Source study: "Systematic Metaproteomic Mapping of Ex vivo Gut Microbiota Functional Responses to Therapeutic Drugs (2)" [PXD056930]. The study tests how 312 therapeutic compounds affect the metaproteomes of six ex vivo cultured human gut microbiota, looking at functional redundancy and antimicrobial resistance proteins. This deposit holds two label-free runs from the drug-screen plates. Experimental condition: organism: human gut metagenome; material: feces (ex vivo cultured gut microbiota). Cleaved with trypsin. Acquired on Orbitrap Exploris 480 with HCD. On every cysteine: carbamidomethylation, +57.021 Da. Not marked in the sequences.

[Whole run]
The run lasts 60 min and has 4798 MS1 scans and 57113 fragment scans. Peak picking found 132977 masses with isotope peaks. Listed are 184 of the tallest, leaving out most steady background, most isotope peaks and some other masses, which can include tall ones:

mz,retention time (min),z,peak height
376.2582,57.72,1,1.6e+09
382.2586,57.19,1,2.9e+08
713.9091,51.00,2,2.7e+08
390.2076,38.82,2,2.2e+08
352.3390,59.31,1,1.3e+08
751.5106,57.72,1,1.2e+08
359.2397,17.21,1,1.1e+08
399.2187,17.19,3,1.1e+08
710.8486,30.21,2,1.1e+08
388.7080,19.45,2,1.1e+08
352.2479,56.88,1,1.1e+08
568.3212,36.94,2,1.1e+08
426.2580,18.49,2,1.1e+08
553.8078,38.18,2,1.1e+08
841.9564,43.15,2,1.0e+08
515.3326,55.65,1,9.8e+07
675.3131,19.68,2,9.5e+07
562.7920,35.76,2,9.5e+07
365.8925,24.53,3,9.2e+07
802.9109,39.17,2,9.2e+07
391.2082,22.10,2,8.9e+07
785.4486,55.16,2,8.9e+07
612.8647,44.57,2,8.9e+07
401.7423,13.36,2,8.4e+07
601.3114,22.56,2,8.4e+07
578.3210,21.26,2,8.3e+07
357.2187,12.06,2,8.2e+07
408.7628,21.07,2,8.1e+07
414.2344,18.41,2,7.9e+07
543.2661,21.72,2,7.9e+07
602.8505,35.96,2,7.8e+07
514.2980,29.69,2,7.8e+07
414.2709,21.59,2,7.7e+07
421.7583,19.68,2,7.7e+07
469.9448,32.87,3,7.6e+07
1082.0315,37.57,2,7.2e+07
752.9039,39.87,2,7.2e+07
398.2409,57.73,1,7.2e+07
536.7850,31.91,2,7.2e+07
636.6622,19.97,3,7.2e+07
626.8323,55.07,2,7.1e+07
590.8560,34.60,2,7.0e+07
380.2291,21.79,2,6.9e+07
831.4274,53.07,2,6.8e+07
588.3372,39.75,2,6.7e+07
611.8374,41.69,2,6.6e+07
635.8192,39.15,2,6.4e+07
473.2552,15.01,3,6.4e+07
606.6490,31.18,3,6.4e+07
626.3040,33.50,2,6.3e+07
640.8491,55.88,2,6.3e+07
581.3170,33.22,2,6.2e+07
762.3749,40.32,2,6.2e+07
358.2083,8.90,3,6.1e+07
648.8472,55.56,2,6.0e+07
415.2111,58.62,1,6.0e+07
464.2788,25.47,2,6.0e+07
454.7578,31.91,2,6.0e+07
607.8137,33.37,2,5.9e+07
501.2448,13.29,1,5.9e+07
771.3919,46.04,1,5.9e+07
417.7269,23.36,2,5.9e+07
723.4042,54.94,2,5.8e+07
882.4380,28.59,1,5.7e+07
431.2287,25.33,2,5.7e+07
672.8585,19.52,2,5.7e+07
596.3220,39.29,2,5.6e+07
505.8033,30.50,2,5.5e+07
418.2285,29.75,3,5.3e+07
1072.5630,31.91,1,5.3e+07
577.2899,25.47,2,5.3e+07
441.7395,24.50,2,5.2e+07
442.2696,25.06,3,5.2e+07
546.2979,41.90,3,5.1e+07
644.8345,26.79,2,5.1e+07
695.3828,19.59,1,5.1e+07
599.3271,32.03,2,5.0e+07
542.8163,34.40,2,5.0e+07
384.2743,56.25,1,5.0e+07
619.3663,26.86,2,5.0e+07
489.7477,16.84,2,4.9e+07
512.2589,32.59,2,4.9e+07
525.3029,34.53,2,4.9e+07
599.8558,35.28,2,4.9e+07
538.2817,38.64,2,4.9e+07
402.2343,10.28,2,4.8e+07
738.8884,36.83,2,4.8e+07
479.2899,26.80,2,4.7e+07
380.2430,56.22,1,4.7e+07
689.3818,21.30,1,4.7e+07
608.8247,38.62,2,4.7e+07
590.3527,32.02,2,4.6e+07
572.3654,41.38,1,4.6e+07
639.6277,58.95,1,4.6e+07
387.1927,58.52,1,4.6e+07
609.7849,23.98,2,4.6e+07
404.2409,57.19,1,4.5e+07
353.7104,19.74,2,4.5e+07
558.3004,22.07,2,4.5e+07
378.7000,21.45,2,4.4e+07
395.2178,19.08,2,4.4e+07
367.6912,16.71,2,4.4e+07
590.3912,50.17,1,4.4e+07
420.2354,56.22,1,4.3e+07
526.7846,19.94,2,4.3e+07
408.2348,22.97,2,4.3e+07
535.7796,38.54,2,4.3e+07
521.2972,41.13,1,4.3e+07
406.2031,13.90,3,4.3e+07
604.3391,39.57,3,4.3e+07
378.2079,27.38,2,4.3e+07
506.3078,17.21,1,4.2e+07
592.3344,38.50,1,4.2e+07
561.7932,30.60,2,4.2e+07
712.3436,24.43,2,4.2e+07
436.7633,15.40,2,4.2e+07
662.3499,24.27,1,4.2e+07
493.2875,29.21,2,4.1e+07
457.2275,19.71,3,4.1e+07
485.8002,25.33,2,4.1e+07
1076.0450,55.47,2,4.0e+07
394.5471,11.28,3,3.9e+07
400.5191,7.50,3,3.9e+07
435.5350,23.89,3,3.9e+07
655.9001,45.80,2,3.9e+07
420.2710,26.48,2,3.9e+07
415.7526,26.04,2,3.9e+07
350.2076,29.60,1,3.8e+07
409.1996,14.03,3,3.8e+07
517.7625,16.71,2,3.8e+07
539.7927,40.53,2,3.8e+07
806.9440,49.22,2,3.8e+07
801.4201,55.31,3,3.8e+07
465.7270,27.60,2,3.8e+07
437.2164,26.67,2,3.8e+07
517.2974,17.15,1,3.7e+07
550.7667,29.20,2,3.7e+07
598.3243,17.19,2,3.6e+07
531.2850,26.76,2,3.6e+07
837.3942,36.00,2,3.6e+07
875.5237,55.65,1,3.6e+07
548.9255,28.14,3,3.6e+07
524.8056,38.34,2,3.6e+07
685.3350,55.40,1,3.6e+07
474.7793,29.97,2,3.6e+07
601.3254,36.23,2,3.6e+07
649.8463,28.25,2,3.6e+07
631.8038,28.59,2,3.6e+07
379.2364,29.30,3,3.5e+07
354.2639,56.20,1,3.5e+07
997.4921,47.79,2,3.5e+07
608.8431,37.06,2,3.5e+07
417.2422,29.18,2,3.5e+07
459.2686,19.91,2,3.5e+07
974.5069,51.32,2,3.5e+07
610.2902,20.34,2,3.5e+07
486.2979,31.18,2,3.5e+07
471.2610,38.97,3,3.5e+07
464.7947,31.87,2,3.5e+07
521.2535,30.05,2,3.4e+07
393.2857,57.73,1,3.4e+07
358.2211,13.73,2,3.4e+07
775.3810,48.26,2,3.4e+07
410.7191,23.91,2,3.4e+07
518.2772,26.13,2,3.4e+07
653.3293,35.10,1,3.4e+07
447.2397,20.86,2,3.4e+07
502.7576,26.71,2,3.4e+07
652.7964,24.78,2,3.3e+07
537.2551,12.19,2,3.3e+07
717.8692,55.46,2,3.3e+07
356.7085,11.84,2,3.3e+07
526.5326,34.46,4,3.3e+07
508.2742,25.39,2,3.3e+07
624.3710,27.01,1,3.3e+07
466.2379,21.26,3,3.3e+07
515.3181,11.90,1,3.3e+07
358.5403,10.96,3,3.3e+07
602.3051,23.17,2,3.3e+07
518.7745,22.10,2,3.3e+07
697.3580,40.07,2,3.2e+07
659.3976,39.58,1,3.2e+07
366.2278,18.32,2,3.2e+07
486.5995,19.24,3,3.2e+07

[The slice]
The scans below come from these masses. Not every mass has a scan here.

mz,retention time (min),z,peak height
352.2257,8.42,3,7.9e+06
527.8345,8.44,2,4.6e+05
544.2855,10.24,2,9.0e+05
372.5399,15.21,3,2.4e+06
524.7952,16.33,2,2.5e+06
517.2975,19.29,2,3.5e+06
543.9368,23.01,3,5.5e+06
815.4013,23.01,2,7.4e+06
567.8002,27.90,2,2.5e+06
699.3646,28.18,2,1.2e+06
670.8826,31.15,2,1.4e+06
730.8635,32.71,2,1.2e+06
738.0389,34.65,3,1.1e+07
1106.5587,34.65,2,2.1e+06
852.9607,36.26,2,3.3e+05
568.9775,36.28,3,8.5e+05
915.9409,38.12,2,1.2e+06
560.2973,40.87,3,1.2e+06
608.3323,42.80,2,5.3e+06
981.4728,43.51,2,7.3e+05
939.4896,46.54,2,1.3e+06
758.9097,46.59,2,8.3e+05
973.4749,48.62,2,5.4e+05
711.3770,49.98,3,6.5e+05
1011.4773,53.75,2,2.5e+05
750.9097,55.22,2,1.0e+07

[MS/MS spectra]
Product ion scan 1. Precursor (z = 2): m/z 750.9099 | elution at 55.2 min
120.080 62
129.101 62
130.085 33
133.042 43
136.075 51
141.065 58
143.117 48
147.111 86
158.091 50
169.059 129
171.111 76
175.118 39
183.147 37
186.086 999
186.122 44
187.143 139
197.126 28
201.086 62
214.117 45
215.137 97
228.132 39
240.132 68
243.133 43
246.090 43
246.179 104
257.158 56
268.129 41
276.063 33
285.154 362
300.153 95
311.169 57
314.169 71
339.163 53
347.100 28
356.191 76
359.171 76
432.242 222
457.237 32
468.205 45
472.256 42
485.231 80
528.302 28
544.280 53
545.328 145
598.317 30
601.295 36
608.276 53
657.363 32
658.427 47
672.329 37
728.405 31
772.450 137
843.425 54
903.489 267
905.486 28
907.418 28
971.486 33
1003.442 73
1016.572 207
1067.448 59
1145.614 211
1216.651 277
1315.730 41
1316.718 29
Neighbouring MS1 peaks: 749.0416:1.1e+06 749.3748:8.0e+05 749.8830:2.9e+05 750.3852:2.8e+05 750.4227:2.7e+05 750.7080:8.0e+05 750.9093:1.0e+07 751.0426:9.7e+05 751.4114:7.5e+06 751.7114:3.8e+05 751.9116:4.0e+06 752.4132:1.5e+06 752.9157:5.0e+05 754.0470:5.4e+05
Best candidate: ANVAEIMNIIGEVK (0.99)
Annotation:
m/z 186.086: b2
m/z 285.154: b3
m/z 1216.651: y11
m/z 903.489: y8
m/z 432.242: y4
m/z 1145.614: y10
m/z 1016.572: y9
m/z 545.328: y5
m/z 772.450: y7
m/z 169.059: b2-NH3
m/z 246.179: y2
m/z 215.137: int. EI-CO
m/z 300.153: int. VAE
m/z 147.111: y1
m/z 485.231: b5
m/z 359.171: int. IMN
m/z 356.191: b4
m/z 171.111: int. VA
m/z 314.169: int. AEI
m/z 129.101: y1-H2O
m/z 201.086: int. AE
m/z 257.158: a3
m/z 339.163: b4-NH3
m/z 158.091: a2
m/z 143.117: int. VA-CO
m/z 468.205: b5-NH3
m/z 214.117: int. NV
m/z 186.122: int. NV-CO
m/z 246.090: int. MN
m/z 243.133: int. EI
m/z 472.256: int. IMNI
m/z 268.129: b3-NH3
m/z 1315.730: y12
m/z 228.132: int. NI
m/z 130.085: y1-NH3
m/z 457.237: a5
m/z 598.317: b6
m/z 528.302: y5-NH3

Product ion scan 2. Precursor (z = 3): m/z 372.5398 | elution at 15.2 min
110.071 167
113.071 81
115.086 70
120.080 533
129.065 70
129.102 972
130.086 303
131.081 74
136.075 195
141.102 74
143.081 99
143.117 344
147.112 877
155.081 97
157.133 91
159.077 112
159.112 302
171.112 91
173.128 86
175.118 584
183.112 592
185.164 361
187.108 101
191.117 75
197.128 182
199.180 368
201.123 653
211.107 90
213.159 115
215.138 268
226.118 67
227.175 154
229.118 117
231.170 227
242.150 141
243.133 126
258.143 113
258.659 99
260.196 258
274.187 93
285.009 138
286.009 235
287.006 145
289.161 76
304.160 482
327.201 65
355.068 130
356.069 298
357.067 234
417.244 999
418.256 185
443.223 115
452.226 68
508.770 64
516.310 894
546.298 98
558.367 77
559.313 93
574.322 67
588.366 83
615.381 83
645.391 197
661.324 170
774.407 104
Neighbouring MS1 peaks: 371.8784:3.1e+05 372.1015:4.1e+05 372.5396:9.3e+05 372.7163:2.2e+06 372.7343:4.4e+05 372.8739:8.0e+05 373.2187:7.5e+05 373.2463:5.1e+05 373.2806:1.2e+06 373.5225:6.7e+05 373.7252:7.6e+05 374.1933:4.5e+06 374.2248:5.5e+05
Best candidate: VLEIDKENR (0.85)
Annotation:
m/z 175.118: y1
m/z 185.164: a2
m/z 661.324: y5
m/z 443.223: y7-H2O^2
m/z 213.159: b2
m/z 774.407: y6
m/z 546.298: y4
m/z 289.161: y2
m/z 452.226: y7^2
m/z 508.770: y8^2

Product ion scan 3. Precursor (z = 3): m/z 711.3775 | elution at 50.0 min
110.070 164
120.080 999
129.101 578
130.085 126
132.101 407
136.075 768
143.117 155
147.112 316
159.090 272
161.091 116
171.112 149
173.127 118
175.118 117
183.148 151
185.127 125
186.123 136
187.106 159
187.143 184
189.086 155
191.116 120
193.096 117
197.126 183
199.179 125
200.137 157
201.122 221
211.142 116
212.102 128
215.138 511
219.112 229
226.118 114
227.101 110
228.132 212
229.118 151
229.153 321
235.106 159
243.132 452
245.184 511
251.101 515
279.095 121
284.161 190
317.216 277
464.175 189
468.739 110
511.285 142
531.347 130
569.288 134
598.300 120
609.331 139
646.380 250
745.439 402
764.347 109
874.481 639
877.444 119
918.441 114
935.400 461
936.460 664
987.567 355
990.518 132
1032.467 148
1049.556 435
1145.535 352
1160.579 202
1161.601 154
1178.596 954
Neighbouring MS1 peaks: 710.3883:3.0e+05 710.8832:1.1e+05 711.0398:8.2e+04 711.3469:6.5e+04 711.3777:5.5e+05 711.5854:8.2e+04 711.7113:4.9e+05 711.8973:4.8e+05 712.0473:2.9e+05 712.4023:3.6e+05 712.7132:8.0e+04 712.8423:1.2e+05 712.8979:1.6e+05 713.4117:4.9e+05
Best candidate: DYNALKDDPLIEVDTIGLK (0.99)
Annotation:
m/z 136.075: imm Y
m/z 874.481: y8
m/z 129.101: y1-H2O
m/z 251.101: a2
m/z 935.400: b8
m/z 745.439: y7
m/z 987.567: y9
m/z 1145.535: b10
m/z 147.112: y1
m/z 317.216: y3
m/z 646.380: y6
m/z 464.175: b4
m/z 1032.467: b9
m/z 531.347: y5
m/z 130.085: y1-NH3
m/z 279.095: b2

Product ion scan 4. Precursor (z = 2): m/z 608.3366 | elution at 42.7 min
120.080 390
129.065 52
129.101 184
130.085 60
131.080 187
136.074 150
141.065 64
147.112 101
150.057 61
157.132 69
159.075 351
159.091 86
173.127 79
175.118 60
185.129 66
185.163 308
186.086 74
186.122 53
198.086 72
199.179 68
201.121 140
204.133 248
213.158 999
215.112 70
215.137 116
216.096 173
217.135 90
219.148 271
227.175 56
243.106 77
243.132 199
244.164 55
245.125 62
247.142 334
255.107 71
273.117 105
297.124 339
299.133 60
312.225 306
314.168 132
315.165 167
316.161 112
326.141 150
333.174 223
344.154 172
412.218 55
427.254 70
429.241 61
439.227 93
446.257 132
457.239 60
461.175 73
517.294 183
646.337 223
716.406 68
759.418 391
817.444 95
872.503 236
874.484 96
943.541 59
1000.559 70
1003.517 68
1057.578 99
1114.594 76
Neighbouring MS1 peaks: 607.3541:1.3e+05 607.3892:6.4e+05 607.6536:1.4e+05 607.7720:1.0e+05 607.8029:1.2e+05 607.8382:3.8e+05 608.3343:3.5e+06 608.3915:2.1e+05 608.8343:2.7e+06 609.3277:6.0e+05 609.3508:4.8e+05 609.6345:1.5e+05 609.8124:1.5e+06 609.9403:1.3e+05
Best candidate: TGGGALLEAIEGK (0.99)
Annotation:
m/z 759.418: y7
m/z 159.075: b2
m/z 204.133: y2
m/z 872.503: y8
m/z 333.174: y3
m/z 646.337: y6
m/z 243.132: int. LE
m/z 131.080: a2
m/z 129.101: y1-H2O
m/z 517.294: y5
m/z 216.096: b3
m/z 344.154: b5
m/z 315.165: y3-H2O
m/z 326.141: b5-H2O
m/z 314.168: int. LEA
m/z 446.257: y4
m/z 215.137: int. LE-CO
m/z 316.161: a5
m/z 273.117: b4
m/z 147.112: y1
m/z 1057.578: y11
m/z 439.227: b6-H2O
m/z 243.106: int. GGGA
m/z 1114.594: y12
m/z 186.086: int. GGA
m/z 198.086: b3-H2O
m/z 255.107: b4-H2O
m/z 427.254: int. ALLE
m/z 1000.559: y10
m/z 157.132: int. AL-CO
m/z 199.179: int. LL-CO
m/z 185.129: int. AL
m/z 141.065: b2-H2O
m/z 245.125: a4
m/z 429.241: a6
m/z 130.085: y1-NH3
m/z 457.239: b6
m/z 943.541: y9
m/z 227.175: int. LL
m/z 186.122: y2-H2O
m/z 129.065: int. GA

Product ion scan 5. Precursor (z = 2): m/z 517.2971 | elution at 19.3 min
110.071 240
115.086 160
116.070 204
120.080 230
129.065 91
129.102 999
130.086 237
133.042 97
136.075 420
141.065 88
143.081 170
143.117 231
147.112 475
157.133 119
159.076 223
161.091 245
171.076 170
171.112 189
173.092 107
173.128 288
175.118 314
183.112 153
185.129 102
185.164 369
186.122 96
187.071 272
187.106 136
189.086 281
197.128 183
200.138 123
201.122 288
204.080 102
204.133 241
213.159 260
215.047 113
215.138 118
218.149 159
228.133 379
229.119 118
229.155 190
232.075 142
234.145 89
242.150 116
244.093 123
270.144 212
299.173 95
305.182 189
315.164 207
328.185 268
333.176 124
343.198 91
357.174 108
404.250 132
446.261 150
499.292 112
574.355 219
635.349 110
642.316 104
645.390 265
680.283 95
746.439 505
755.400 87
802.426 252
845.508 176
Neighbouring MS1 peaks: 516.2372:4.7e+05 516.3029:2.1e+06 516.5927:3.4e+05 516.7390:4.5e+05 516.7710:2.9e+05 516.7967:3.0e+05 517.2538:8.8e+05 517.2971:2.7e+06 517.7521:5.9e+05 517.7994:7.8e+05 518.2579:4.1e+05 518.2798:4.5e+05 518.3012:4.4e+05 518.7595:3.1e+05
Best candidate: STVTAGIVSAK (0.99)
Annotation:
m/z 129.102: y1-H2O
m/z 746.439: y8
m/z 147.112: y1
m/z 201.122: y2-NH3
m/z 189.086: b2
m/z 645.390: y7
m/z 161.091: a2
m/z 130.086: y1-NH3
m/z 574.355: y6
m/z 270.144: b3-H2O
m/z 305.182: y3
m/z 845.508: y9
m/z 171.076: b2-H2O
m/z 218.149: y2
m/z 404.250: y4
m/z 200.138: y2-H2O
m/z 242.150: int. AGI
m/z 343.198: int. TAGI

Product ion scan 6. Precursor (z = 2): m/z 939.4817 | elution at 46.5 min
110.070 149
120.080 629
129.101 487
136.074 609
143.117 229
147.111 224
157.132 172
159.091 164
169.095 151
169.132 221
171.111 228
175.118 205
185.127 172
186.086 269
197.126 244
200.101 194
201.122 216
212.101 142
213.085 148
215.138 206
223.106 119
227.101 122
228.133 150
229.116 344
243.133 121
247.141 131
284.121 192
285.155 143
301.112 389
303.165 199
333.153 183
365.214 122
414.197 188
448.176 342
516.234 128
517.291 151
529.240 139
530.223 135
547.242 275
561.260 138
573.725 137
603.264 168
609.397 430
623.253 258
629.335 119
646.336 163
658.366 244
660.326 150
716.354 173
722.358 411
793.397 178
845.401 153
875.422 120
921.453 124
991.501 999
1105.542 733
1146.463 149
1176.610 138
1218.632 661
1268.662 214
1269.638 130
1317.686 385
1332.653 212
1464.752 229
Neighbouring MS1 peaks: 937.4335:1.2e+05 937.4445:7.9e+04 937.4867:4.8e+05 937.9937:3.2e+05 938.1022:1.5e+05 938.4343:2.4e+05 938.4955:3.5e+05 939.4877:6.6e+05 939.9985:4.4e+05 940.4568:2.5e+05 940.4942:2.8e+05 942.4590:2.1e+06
Best candidate: IDGQFVINPTFEQLEK (0.99)
Annotation:
m/z 991.501: y8
m/z 1105.542: y9
m/z 1218.632: y10
m/z 120.080: imm F
m/z 129.101: y1-H2O
m/z 301.112: int. DGQ
m/z 1317.686: y11
m/z 229.116: b2
m/z 448.176: int. DGQF
m/z 1464.752: y12
m/z 147.111: y1
m/z 201.122: a2
m/z 414.197: b4
m/z 333.153: int. GQF
m/z 793.397: y6
m/z 716.354: int. PTFEQL
m/z 646.336: y5
m/z 517.291: y4
m/z 660.326: b6
m/z 561.260: b5

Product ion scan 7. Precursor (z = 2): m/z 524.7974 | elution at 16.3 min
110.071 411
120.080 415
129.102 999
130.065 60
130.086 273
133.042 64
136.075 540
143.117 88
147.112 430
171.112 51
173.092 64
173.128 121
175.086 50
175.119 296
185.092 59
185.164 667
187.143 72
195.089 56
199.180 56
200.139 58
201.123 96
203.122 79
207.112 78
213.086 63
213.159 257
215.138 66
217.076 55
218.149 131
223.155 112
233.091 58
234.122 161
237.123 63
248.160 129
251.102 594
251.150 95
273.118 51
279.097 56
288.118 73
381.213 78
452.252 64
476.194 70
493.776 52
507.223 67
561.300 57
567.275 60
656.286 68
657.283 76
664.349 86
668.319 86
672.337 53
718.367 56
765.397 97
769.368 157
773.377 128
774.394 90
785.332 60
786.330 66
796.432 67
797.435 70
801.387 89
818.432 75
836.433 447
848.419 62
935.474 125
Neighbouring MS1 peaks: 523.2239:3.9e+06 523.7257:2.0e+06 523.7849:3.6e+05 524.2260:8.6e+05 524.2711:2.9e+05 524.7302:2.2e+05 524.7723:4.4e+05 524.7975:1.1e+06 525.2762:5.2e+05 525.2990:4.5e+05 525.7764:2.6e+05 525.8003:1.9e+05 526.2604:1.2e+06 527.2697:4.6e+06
Best candidate: IVATSTDLTK (0.90)
Annotation:
m/z 129.102: y1-H2O
m/z 185.164: a2
m/z 836.433: y8
m/z 147.112: y1
m/z 130.086: y1-NH3
m/z 213.159: b2
m/z 248.160: y2
m/z 765.397: y7
m/z 664.349: y6

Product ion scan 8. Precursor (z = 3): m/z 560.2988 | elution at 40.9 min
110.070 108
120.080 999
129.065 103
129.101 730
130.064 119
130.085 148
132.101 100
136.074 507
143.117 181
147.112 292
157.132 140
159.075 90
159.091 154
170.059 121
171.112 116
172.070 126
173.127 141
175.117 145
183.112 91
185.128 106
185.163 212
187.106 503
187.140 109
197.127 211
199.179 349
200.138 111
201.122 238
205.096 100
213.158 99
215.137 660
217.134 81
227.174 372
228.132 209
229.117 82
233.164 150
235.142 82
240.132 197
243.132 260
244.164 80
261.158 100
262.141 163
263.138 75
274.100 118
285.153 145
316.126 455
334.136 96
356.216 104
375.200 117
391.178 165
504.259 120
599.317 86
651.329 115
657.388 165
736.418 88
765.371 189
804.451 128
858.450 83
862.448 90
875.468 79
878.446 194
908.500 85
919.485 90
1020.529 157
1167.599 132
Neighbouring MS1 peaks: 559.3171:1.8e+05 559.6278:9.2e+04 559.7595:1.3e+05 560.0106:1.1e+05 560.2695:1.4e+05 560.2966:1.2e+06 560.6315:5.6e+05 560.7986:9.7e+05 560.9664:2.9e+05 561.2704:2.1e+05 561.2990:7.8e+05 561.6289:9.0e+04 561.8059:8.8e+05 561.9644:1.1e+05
Best candidate: AGVNGLFTDFPDKAVK (0.99)
Annotation:
m/z 120.080: imm F
m/z 129.101: y1-H2O
m/z 147.112: y1
m/z 228.132: b3
m/z 657.388: y6
m/z 1020.529: y9
m/z 130.085: y1-NH3
m/z 285.153: int. NGL
m/z 1167.599: y10
m/z 804.451: y7
m/z 200.138: a3
m/z 129.065: b2
m/z 919.485: y8

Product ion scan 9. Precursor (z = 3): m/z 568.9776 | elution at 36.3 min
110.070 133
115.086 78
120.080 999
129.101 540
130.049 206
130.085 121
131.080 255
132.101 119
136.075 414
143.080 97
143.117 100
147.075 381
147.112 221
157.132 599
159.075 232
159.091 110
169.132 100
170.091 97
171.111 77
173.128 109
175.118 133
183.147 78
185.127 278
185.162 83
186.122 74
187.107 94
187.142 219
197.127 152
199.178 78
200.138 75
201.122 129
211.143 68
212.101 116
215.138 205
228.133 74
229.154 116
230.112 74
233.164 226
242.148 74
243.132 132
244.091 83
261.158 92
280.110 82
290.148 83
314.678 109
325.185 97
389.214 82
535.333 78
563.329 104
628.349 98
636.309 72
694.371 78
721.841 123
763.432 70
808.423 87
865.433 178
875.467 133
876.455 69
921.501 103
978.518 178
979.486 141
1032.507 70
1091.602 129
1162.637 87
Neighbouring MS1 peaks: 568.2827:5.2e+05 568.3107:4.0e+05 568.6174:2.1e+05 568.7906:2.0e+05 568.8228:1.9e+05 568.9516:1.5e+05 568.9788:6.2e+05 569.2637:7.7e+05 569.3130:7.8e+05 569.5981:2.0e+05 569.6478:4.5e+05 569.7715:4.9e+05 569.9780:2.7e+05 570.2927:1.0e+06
Best candidate: ALESAAALLNESPYKK (0.90)
Annotation:
m/z 157.132: a2
m/z 129.101: y1-H2O
m/z 136.075: imm Y
m/z 185.127: b2
m/z 147.112: y1
m/z 978.518: y8
m/z 865.433: y7
m/z 1091.602: y9
m/z 130.085: y1-NH3
m/z 212.101: int. SAA-H2O
m/z 1162.637: y10
m/z 389.214: int. PYK
m/z 230.112: int. SAA

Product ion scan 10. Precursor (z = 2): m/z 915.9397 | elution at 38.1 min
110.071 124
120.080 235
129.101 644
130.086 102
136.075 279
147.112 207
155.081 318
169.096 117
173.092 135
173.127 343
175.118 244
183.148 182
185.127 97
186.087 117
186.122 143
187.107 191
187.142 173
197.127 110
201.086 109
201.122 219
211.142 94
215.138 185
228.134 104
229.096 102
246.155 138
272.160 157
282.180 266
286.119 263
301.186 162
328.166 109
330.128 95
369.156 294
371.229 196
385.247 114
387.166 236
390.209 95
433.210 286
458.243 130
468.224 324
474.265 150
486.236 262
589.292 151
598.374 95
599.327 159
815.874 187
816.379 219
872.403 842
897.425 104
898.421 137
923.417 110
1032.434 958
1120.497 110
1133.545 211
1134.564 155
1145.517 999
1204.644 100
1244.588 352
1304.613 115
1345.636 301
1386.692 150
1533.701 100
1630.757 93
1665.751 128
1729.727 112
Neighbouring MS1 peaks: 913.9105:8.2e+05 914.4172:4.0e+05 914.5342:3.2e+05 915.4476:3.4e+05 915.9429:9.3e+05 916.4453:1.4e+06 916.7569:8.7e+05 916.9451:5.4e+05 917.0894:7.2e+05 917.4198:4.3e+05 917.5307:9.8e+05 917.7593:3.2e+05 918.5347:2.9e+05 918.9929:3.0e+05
Best candidate: SIPGMTVICPADDVEAR (0.50); else SLPGMTVICPADDVEAR (0.50)
I/L variants: identical fragment masses.
Annotation, assuming the first:
m/z 1145.517: y10
m/z 1032.434: y9
m/z 872.403: y8
m/z 1244.588: y11
m/z 173.127: a2
m/z 468.224: b5-H2O
m/z 155.081: int. PG
m/z 1345.636: y12
m/z 286.119: int. PGM
m/z 486.236: b5
m/z 175.118: y1
m/z 387.166: int. PGMT
m/z 816.379: y15^2 isotope
m/z 201.122: b2
m/z 815.874: y15^2
m/z 183.148: int. IP-CO
m/z 589.292: y5
m/z 474.265: y4
m/z 246.155: y2
m/z 173.092: int. EA-CO
m/z 458.243: a5
m/z 169.096: int. PA
m/z 201.086: int. EA
m/z 1533.701: y14
m/z 330.128: int. DDV
m/z 211.142: int. IP
m/z 1630.757: y15

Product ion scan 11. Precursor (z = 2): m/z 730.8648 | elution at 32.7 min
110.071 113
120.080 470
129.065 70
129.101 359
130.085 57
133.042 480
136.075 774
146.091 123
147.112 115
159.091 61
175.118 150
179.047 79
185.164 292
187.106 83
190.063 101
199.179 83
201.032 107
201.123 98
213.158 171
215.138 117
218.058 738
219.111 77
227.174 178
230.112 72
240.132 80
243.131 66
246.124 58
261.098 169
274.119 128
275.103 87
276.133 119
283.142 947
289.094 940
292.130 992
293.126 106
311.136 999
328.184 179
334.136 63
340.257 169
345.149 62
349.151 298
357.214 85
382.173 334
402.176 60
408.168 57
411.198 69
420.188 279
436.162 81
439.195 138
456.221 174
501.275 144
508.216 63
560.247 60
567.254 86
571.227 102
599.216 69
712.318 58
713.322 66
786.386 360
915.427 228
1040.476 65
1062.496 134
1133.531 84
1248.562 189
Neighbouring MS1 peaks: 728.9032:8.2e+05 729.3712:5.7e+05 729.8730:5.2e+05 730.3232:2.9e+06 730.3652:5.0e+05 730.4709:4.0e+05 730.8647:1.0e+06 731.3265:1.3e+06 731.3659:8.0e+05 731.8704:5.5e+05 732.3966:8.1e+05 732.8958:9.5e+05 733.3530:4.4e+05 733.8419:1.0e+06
Best candidate: LVDAFEGPMPQTR (0.99)
Annotation:
m/z 120.080: imm F
m/z 786.386: y7
m/z 185.164: a2
m/z 915.427: y8
m/z 1248.562: y11
m/z 328.184: b3
m/z 213.158: b2
m/z 175.118: y1
m/z 501.275: y4
m/z 1062.496: y9
m/z 1133.531: y10

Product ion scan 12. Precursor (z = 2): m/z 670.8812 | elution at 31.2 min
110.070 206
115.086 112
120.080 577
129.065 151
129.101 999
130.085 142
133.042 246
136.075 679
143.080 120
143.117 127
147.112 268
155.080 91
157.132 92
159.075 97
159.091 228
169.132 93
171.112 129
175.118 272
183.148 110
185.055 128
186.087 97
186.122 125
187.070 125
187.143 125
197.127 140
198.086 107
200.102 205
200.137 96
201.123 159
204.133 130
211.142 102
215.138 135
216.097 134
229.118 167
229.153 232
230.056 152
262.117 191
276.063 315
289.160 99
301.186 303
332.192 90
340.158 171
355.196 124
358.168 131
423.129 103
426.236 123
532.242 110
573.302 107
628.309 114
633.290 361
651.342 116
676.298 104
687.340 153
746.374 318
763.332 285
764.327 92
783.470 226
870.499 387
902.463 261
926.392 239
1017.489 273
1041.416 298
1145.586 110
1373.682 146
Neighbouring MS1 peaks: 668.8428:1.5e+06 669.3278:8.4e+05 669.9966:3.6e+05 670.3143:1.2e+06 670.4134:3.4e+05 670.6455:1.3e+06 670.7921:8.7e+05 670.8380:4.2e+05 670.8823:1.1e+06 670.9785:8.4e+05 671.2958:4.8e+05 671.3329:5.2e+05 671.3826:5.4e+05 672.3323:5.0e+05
Best candidate: AANTISPVAALQGK (0.90)
Annotation:
m/z 129.101: y1-H2O
m/z 870.499: y9
m/z 147.112: y1
m/z 783.470: y8
m/z 340.158: b4-H2O
m/z 130.085: y1-NH3
m/z 358.168: b4
m/z 204.133: y2
m/z 186.122: y2-H2O
m/z 143.080: b2
m/z 115.086: a2
m/z 332.192: y3
Probable co-eluting peptide: CDFNVPMKDGVITNENR [z=3] - y1 175.118, b2 276.063, y2 289.160, b3 423.129, y4 532.242, y5 633.290, y6 746.374, y8 902.463, y9 1017.489, y10 1145.586, y12 1373.682

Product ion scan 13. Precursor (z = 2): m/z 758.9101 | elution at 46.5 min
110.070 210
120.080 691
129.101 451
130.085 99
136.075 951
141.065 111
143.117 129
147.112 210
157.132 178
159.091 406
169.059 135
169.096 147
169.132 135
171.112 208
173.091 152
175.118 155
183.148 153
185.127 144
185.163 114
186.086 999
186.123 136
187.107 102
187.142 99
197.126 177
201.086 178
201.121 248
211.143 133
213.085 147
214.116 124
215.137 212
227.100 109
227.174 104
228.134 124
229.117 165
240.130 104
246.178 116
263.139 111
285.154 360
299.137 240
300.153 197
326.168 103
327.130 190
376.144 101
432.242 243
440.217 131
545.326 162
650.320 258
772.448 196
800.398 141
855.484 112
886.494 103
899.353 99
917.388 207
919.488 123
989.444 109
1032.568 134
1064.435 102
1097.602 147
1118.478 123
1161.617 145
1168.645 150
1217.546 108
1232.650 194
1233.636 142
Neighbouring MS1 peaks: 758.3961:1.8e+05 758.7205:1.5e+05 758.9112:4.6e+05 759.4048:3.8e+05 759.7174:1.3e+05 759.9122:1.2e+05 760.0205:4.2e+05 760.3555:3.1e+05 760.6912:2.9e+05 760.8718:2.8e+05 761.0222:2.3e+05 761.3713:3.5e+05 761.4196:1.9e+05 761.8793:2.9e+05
Relative to scan 1, this peptide measures about 16.00 Da heavier. The peaks in common include scan 1's b2, b3, y1, y2, y4, y5 and y7. Shifted by that mass: scan 1's y8 to 919.488, y9 to 1032.568, y10 to 1161.617, y11 to 1232.650.
Best candidate: ANVAEIM(ox)NIIGEVK (0.99)
Annotation:
m/z 186.086: b2
m/z 129.101: y1-H2O
m/z 285.154: b3
m/z 432.242: y4
m/z 147.112: y1
m/z 300.153: int. VAE
m/z 772.448: y7
m/z 1232.650: y11
m/z 545.326: y5
m/z 1168.645: y11-CH4SO
m/z 1161.617: y10
m/z 169.059: b2-NH3
m/z 1032.568: y9
m/z 919.488: y8
m/z 246.178: y2
m/z 855.484: y8-CH4SO
m/z 130.085: y1-NH3

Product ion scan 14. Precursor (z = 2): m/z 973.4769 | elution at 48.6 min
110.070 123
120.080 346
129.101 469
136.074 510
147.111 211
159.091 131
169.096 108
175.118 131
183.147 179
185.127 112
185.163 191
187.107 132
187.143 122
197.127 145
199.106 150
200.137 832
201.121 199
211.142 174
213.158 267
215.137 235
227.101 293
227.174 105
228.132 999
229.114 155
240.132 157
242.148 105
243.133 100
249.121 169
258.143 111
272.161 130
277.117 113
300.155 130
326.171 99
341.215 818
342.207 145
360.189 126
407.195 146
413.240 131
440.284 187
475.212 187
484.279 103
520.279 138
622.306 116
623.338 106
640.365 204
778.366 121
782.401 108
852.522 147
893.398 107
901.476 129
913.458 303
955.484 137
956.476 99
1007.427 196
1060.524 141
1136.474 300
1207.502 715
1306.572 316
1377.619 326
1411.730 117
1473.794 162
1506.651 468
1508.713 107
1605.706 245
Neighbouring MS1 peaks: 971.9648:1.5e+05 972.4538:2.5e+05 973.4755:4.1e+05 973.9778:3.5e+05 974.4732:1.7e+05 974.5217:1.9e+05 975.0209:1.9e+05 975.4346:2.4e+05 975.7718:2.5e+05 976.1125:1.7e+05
Best candidate: NILVEAVAENDEELMEK (0.99)
Annotation:
m/z 228.132: b2
m/z 200.137: a2
m/z 341.215: b3
m/z 1207.502: y10
m/z 129.101: y1-H2O
m/z 1506.651: y13
m/z 1377.619: y12
m/z 1306.572: y11
m/z 1136.474: y9
m/z 213.158: int. LV
m/z 1605.706: y14
m/z 215.137: int. EL-CO
m/z 147.111: y1
m/z 640.365: b6
m/z 1007.427: y8
m/z 185.163: int. LV-CO
m/z 440.284: b4
m/z 407.195: y3
m/z 520.279: y4
m/z 413.240: int. LVEA
m/z 300.155: int. VEA
m/z 778.366: y6
m/z 258.143: y2-H2O
m/z 893.398: y7
m/z 623.338: b6-NH3
m/z 242.148: int. AVA
m/z 227.174: int. IL
m/z 243.133: int. EL

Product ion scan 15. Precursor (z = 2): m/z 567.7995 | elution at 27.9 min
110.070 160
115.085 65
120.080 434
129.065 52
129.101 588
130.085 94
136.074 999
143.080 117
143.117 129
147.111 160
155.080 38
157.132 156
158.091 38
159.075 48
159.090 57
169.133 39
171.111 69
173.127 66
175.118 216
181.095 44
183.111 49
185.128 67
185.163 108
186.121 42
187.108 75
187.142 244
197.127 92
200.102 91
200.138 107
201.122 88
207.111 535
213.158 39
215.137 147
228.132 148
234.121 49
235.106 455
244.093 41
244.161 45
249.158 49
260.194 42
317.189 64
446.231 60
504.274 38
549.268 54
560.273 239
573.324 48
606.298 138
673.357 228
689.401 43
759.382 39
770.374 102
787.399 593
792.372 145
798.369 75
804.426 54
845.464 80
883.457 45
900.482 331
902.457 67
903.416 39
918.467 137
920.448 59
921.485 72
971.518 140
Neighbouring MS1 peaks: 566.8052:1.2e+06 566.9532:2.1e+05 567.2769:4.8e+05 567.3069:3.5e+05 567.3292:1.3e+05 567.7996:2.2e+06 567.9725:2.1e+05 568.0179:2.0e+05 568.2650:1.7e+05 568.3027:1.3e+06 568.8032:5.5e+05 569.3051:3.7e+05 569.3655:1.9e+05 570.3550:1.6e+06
Best candidate: YAINLNEAAR (0.99)
Annotation:
m/z 136.074: imm Y
m/z 787.399: y7
m/z 207.111: a2
m/z 235.106: b2
m/z 900.482: y8
m/z 560.273: y5
m/z 673.357: y6
m/z 175.118: y1
m/z 157.132: int. AI-CO
m/z 228.132: int. IN
m/z 971.518: y9
m/z 143.080: int. AA
m/z 200.138: int. IN-CO
m/z 770.374: y7-NH3
m/z 185.128: int. AI
m/z 115.085: int. AA-CO
m/z 317.189: y3
m/z 446.231: y4
m/z 883.457: y8-NH3
m/z 244.093: int. NE
m/z 158.091: y1-NH3

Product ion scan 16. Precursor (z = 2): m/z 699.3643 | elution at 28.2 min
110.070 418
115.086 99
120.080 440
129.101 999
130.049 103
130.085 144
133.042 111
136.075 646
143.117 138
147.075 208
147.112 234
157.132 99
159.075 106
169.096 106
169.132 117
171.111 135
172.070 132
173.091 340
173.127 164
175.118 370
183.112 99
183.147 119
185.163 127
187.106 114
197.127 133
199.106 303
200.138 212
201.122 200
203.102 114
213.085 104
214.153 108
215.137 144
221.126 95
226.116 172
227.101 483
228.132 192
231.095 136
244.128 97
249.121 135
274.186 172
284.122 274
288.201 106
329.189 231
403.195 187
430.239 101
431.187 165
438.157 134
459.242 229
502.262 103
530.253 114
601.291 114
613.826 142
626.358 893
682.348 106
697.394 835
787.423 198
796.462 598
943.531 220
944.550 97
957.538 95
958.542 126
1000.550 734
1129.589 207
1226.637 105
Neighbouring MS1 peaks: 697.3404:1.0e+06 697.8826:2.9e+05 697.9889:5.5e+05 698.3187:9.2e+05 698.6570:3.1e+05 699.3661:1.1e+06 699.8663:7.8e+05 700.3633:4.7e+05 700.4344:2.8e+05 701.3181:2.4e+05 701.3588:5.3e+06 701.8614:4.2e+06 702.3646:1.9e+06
Best candidate: GNPEGFVAPVTPGR (0.99)
Annotation:
m/z 626.358: y6
m/z 697.394: y7
m/z 1000.550: y10
m/z 796.462: y8
m/z 120.080: imm F
m/z 175.118: y1
m/z 284.122: int. PEG
m/z 329.189: y3
m/z 943.531: y9
m/z 1129.589: y11
m/z 431.187: int. PEGF
m/z 613.826: y12^2
m/z 438.157: b5-NH3
m/z 172.070: b2
m/z 530.253: int. PEGFV
m/z 601.291: int. PEGFVA
m/z 1226.637: y12
m/z 430.239: y4

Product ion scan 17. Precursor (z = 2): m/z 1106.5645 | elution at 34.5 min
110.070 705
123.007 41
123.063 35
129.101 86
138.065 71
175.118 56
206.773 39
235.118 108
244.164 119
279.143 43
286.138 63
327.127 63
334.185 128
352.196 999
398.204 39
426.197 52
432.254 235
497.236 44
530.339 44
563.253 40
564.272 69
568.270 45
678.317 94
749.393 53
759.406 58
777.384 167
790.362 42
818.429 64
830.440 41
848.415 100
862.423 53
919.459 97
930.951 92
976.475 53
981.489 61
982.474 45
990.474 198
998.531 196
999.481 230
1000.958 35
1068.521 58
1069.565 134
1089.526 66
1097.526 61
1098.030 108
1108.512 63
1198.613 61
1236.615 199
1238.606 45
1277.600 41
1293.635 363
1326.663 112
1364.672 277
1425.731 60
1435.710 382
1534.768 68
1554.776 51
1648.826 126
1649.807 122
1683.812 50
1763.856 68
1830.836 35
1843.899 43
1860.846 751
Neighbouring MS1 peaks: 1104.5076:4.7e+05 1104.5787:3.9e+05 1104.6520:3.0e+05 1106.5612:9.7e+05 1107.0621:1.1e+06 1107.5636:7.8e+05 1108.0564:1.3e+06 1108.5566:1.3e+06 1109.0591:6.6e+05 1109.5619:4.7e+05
Best candidate: TLHPDNVAAGPASYGLTDSLGR (0.90)
Annotation:
m/z 352.196: b3
m/z 110.070: imm H
m/z 1435.710: y15
m/z 1293.635: y13
m/z 1364.672: y14
m/z 432.254: y4
m/z 999.481: y20^2
m/z 1236.615: y12
m/z 990.474: y20-H2O^2
m/z 777.384: b7
m/z 334.185: b3-H2O
m/z 1648.826: y17
m/z 235.118: int. HP
m/z 1098.030: parent-NH3^2
m/z 848.415: b8
m/z 919.459: b9
m/z 678.317: b6
m/z 930.951: y19^2
m/z 564.272: b5
m/z 1534.768: y16
m/z 1763.856: y18
m/z 818.429: y8
m/z 327.127: int. PDN
m/z 981.489: y9
m/z 1068.521: y10
m/z 175.118: y1
m/z 976.475: b10
m/z 749.393: a7
m/z 426.197: int. PDNV
m/z 982.474: b20-NH3^2
m/z 568.270: int. PDNVAA
m/z 497.236: int. PDNVA

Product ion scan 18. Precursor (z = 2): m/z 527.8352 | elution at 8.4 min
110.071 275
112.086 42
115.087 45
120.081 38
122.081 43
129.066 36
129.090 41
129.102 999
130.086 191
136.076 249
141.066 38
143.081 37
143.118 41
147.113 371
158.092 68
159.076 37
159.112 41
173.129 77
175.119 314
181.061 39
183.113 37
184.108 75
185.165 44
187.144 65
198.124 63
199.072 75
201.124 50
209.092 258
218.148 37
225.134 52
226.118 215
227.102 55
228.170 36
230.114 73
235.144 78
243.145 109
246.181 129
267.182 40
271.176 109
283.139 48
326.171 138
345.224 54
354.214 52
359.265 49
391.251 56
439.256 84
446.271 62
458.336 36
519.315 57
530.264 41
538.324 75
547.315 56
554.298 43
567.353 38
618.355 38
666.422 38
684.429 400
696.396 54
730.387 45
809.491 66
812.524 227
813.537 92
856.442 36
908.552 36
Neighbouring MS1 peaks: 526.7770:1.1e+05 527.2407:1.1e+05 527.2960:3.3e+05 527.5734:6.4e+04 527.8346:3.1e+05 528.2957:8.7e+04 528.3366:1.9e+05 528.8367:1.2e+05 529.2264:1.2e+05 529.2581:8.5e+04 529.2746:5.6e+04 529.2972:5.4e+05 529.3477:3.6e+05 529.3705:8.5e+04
Best candidate: NKKPEVIVK (0.99)
Annotation:
m/z 129.102: y1-H2O
m/z 684.429: y6
m/z 147.113: y1
m/z 812.524: y7
m/z 226.118: b2-NH3
m/z 130.086: y1-NH3
m/z 326.171: int. PEV
m/z 246.181: y2
m/z 243.145: b2
m/z 439.256: int. PEVI
m/z 538.324: int. PEVIV
m/z 809.491: b7
m/z 446.271: b8-NH3^2
m/z 696.396: b6
m/z 225.134: b2-H2O
m/z 354.214: b3-NH3
m/z 359.265: y3
m/z 666.422: y6-H2O
m/z 228.170: y2-H2O
m/z 908.552: b8
m/z 458.336: y4

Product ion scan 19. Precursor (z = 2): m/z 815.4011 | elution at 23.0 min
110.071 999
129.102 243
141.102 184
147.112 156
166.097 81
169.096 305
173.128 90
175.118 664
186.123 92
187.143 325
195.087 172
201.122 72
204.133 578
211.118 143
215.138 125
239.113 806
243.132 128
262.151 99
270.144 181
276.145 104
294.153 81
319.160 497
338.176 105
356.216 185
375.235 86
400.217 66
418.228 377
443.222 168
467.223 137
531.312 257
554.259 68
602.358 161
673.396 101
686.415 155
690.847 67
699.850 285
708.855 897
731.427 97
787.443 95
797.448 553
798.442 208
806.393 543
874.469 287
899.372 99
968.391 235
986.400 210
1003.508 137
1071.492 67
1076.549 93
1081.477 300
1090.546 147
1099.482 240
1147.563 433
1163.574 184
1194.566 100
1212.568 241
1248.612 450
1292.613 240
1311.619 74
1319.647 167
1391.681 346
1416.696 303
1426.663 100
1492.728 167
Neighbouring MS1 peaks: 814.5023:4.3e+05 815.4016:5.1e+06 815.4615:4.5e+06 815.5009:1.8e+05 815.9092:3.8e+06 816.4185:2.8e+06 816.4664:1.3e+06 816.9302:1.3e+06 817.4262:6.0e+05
Best candidate: HTVESTEDSIIVDGK (0.99)
Annotation:
m/z 110.071: imm H
m/z 239.113: b2
m/z 204.133: y2
m/z 806.393: parent-H2O^2
m/z 319.160: y3
m/z 418.228: y4
m/z 1391.681: y13
m/z 1081.477: b10-H2O
m/z 531.312: y5
m/z 129.102: y1-H2O
m/z 1212.568: b11
m/z 1099.482: b10
m/z 1292.613: y12
m/z 968.391: b9-H2O
m/z 986.400: b9
m/z 1163.574: y11
m/z 1492.728: y14
m/z 147.112: y1
m/z 211.118: a2
m/z 467.223: b4
m/z 1426.663: b13
m/z 1194.566: b11-H2O
m/z 899.372: b8
m/z 731.427: y7
m/z 1076.549: y10
m/z 186.123: y2-H2O
m/z 173.128: int. TV-CO
m/z 201.122: int. TV
m/z 554.259: b5
m/z 1071.492: a10
m/z 400.217: y4-H2O

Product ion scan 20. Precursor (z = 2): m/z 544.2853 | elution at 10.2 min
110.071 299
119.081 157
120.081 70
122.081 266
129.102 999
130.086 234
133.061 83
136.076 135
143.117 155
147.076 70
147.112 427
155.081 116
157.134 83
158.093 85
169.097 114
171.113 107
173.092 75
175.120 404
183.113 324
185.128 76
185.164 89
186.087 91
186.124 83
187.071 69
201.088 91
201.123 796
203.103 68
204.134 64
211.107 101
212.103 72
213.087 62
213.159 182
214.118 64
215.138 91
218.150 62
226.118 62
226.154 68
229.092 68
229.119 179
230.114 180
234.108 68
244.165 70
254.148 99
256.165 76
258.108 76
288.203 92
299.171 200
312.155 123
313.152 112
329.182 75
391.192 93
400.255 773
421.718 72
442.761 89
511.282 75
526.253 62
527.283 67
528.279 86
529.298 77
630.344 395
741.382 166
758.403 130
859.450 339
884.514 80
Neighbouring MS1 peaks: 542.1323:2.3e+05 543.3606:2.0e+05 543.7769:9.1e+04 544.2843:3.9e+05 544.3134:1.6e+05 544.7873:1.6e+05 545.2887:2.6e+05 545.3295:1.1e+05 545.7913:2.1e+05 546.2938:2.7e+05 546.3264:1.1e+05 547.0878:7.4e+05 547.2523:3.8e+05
Best candidate: EVTQTEPGVK (0.99)
Annotation:
m/z 129.102: y1-H2O
m/z 201.123: a2
m/z 400.255: y4
m/z 147.112: y1
m/z 630.344: y6
m/z 859.450: y8
m/z 130.086: y1-NH3
m/z 229.119: b2
m/z 741.382: y7-NH3
m/z 758.403: y7
m/z 312.155: b3-H2O
m/z 211.107: b2-H2O
m/z 254.148: int. PGV
m/z 529.298: y5
m/z 329.182: int. VTQ
m/z 511.282: y5-H2O
m/z 421.718: y8-NH3^2

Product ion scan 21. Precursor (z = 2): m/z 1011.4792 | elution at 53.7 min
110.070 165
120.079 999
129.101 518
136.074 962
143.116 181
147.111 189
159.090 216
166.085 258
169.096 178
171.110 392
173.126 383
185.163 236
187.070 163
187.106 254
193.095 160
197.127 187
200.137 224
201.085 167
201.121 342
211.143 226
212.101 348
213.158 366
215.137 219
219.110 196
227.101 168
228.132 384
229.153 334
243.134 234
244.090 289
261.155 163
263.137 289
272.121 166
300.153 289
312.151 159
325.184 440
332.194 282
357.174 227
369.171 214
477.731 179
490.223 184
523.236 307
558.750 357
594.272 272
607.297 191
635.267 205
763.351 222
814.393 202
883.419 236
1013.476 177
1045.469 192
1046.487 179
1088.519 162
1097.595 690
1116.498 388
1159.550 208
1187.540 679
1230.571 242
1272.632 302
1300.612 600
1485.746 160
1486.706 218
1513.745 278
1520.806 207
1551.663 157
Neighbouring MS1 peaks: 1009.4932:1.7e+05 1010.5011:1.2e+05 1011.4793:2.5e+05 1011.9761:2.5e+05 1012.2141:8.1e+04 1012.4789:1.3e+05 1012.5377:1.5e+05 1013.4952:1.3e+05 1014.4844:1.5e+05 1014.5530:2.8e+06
Best candidate: RGLTDAAECAAAIGEGLEAF (0.75)
Annotation:
m/z 120.079: imm F
m/z 1187.540: b12
m/z 1300.612: b13
m/z 1116.498: b11
m/z 558.750: b11^2
m/z 523.236: b10^2
m/z 1272.632: a13
m/z 244.090: int. GEG
m/z 300.153: int. IGE
m/z 594.272: b12^2
m/z 166.085: y1
m/z 357.174: int. IGEG
m/z 763.351: b16-H2O^2
m/z 1486.706: b15
m/z 814.393: b8
m/z 219.110: y2-H2O
m/z 1045.469: b10
m/z 272.121: int. AAE

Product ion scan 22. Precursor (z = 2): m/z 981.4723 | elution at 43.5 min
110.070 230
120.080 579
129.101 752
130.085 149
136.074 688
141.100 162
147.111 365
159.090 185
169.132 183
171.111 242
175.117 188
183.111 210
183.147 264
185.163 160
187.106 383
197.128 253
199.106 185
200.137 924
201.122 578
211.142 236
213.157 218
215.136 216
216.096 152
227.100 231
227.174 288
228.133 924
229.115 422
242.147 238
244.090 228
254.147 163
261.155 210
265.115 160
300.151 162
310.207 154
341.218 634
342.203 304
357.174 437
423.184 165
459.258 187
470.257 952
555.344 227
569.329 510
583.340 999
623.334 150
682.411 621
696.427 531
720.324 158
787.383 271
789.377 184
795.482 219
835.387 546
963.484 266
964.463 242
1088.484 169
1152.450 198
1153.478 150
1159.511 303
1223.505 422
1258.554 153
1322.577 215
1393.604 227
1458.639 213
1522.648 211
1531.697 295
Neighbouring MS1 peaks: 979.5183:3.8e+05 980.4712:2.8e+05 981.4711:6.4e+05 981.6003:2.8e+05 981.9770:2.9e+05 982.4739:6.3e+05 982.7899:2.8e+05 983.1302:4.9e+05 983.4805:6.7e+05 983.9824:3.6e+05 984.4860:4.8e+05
Compared with scan 14, this peptide measures about 15.99 Da heavier. The peaks in common include that scan's b2, b3 and y1. Moved by the same mass: that scan's y3 to 423.184, y9 to 1152.450, y10 to 1223.505, y11 to 1322.577, y12 to 1393.604.
Best candidate: NILVEAVAENDEELM(ox)EK (0.99)
Annotation:
m/z 228.133: b2
m/z 200.137: a2
m/z 129.101: y1-H2O
m/z 341.218: b3
m/z 569.329: b5
m/z 1223.505: y10
m/z 147.111: y1
m/z 342.203: int. LVE
m/z 1159.511: y10-CH4SO
m/z 242.147: int. AVA
m/z 1393.604: y12
m/z 1322.577: y11
m/z 1522.648: y13
m/z 1152.450: y9
m/z 423.184: y3
m/z 300.151: int. VEA
m/z 623.334: b6-NH3
m/z 130.085: y1-NH3

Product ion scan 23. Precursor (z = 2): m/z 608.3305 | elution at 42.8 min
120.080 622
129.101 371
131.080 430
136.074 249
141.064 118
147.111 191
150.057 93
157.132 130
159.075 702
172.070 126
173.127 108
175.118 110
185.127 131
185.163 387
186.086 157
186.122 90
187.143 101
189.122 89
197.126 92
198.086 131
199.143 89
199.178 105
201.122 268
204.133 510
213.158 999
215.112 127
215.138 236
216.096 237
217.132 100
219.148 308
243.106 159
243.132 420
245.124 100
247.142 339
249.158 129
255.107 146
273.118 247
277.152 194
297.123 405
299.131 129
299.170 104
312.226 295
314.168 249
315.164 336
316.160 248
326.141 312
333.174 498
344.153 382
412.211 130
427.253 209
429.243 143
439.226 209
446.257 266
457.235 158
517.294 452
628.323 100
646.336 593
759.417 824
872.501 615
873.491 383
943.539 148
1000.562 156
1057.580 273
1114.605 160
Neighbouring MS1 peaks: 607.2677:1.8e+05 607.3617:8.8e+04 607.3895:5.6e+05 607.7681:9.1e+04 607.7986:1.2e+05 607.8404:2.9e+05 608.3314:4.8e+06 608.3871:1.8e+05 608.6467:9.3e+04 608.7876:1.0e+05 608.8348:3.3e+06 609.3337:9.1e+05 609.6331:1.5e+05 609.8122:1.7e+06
The same precursor as scan 4 and at about the same time. The peaks in common include scan 4's y5, y6, y7, y8, y9, y10, y11 and y12.
Best candidate: TGGGALLEAIEGK (0.99)
Annotation:
m/z 759.417: y7
m/z 159.075: b2
m/z 872.501: y8
m/z 646.336: y6
m/z 204.133: y2
m/z 333.174: y3
m/z 517.294: y5
m/z 131.080: a2
m/z 243.132: int. LE
m/z 344.153: b5
m/z 129.101: y1-H2O
m/z 315.164: y3-H2O
m/z 326.141: b5-H2O
m/z 1057.580: y11
m/z 446.257: y4
m/z 314.168: int. LEA
m/z 316.160: a5
m/z 273.118: b4
m/z 216.096: b3
m/z 215.138: int. LE-CO
m/z 427.253: int. ALLE
m/z 439.226: b6-H2O
m/z 147.111: y1
m/z 1114.605: y12
m/z 243.106: int. GGGA
m/z 457.235: b6
m/z 186.086: int. GGA
m/z 1000.562: y10
m/z 943.539: y9
m/z 255.107: b4-H2O
m/z 429.243: a6
m/z 185.127: int. AL
m/z 198.086: b3-H2O
m/z 157.132: int. AL-CO
m/z 172.070: int. GGG
m/z 141.064: b2-H2O
m/z 299.170: int. GGAL
m/z 245.124: a4
m/z 628.323: y6-H2O
m/z 186.122: y2-H2O

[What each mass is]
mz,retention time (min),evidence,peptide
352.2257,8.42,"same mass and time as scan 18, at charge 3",NKKPEVIVK
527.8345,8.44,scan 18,NKKPEVIVK
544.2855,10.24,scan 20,EVTQTEPGVK
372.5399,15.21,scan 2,VLEIDKENR
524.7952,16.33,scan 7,IVATSTDLTK
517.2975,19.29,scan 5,STVTAGIVSAK
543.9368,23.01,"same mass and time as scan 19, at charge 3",HTVESTEDSIIVDGK
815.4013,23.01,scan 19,HTVESTEDSIIVDGK
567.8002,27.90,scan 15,YAINLNEAAR
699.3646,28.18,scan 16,GNPEGFVAPVTPGR
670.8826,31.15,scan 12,AANTISPVAALQGK
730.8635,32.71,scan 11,LVDAFEGPMPQTR
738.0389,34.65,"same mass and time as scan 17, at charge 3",TLHPDNVAAGPASYGLTDSLGR
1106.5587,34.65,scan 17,TLHPDNVAAGPASYGLTDSLGR
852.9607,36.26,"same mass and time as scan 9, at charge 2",ALESAAALLNESPYKK
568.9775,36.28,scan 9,ALESAAALLNESPYKK
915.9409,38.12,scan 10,SIPGMTVICPADDVEAR (I or L uncertain)
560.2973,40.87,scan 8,AGVNGLFTDFPDKAVK
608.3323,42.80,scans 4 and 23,TGGGALLEAIEGK
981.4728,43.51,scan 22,NILVEAVAENDEELM(ox)EK
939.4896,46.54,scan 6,IDGQFVINPTFEQLEK
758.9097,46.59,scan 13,ANVAEIM(ox)NIIGEVK
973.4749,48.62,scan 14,NILVEAVAENDEELMEK
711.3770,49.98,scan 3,DYNALKDDPLIEVDTIGLK
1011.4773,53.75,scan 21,RGLTDAAECAAAIGEGLEAF (uncertain)
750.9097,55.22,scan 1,ANVAEIMNIIGEVK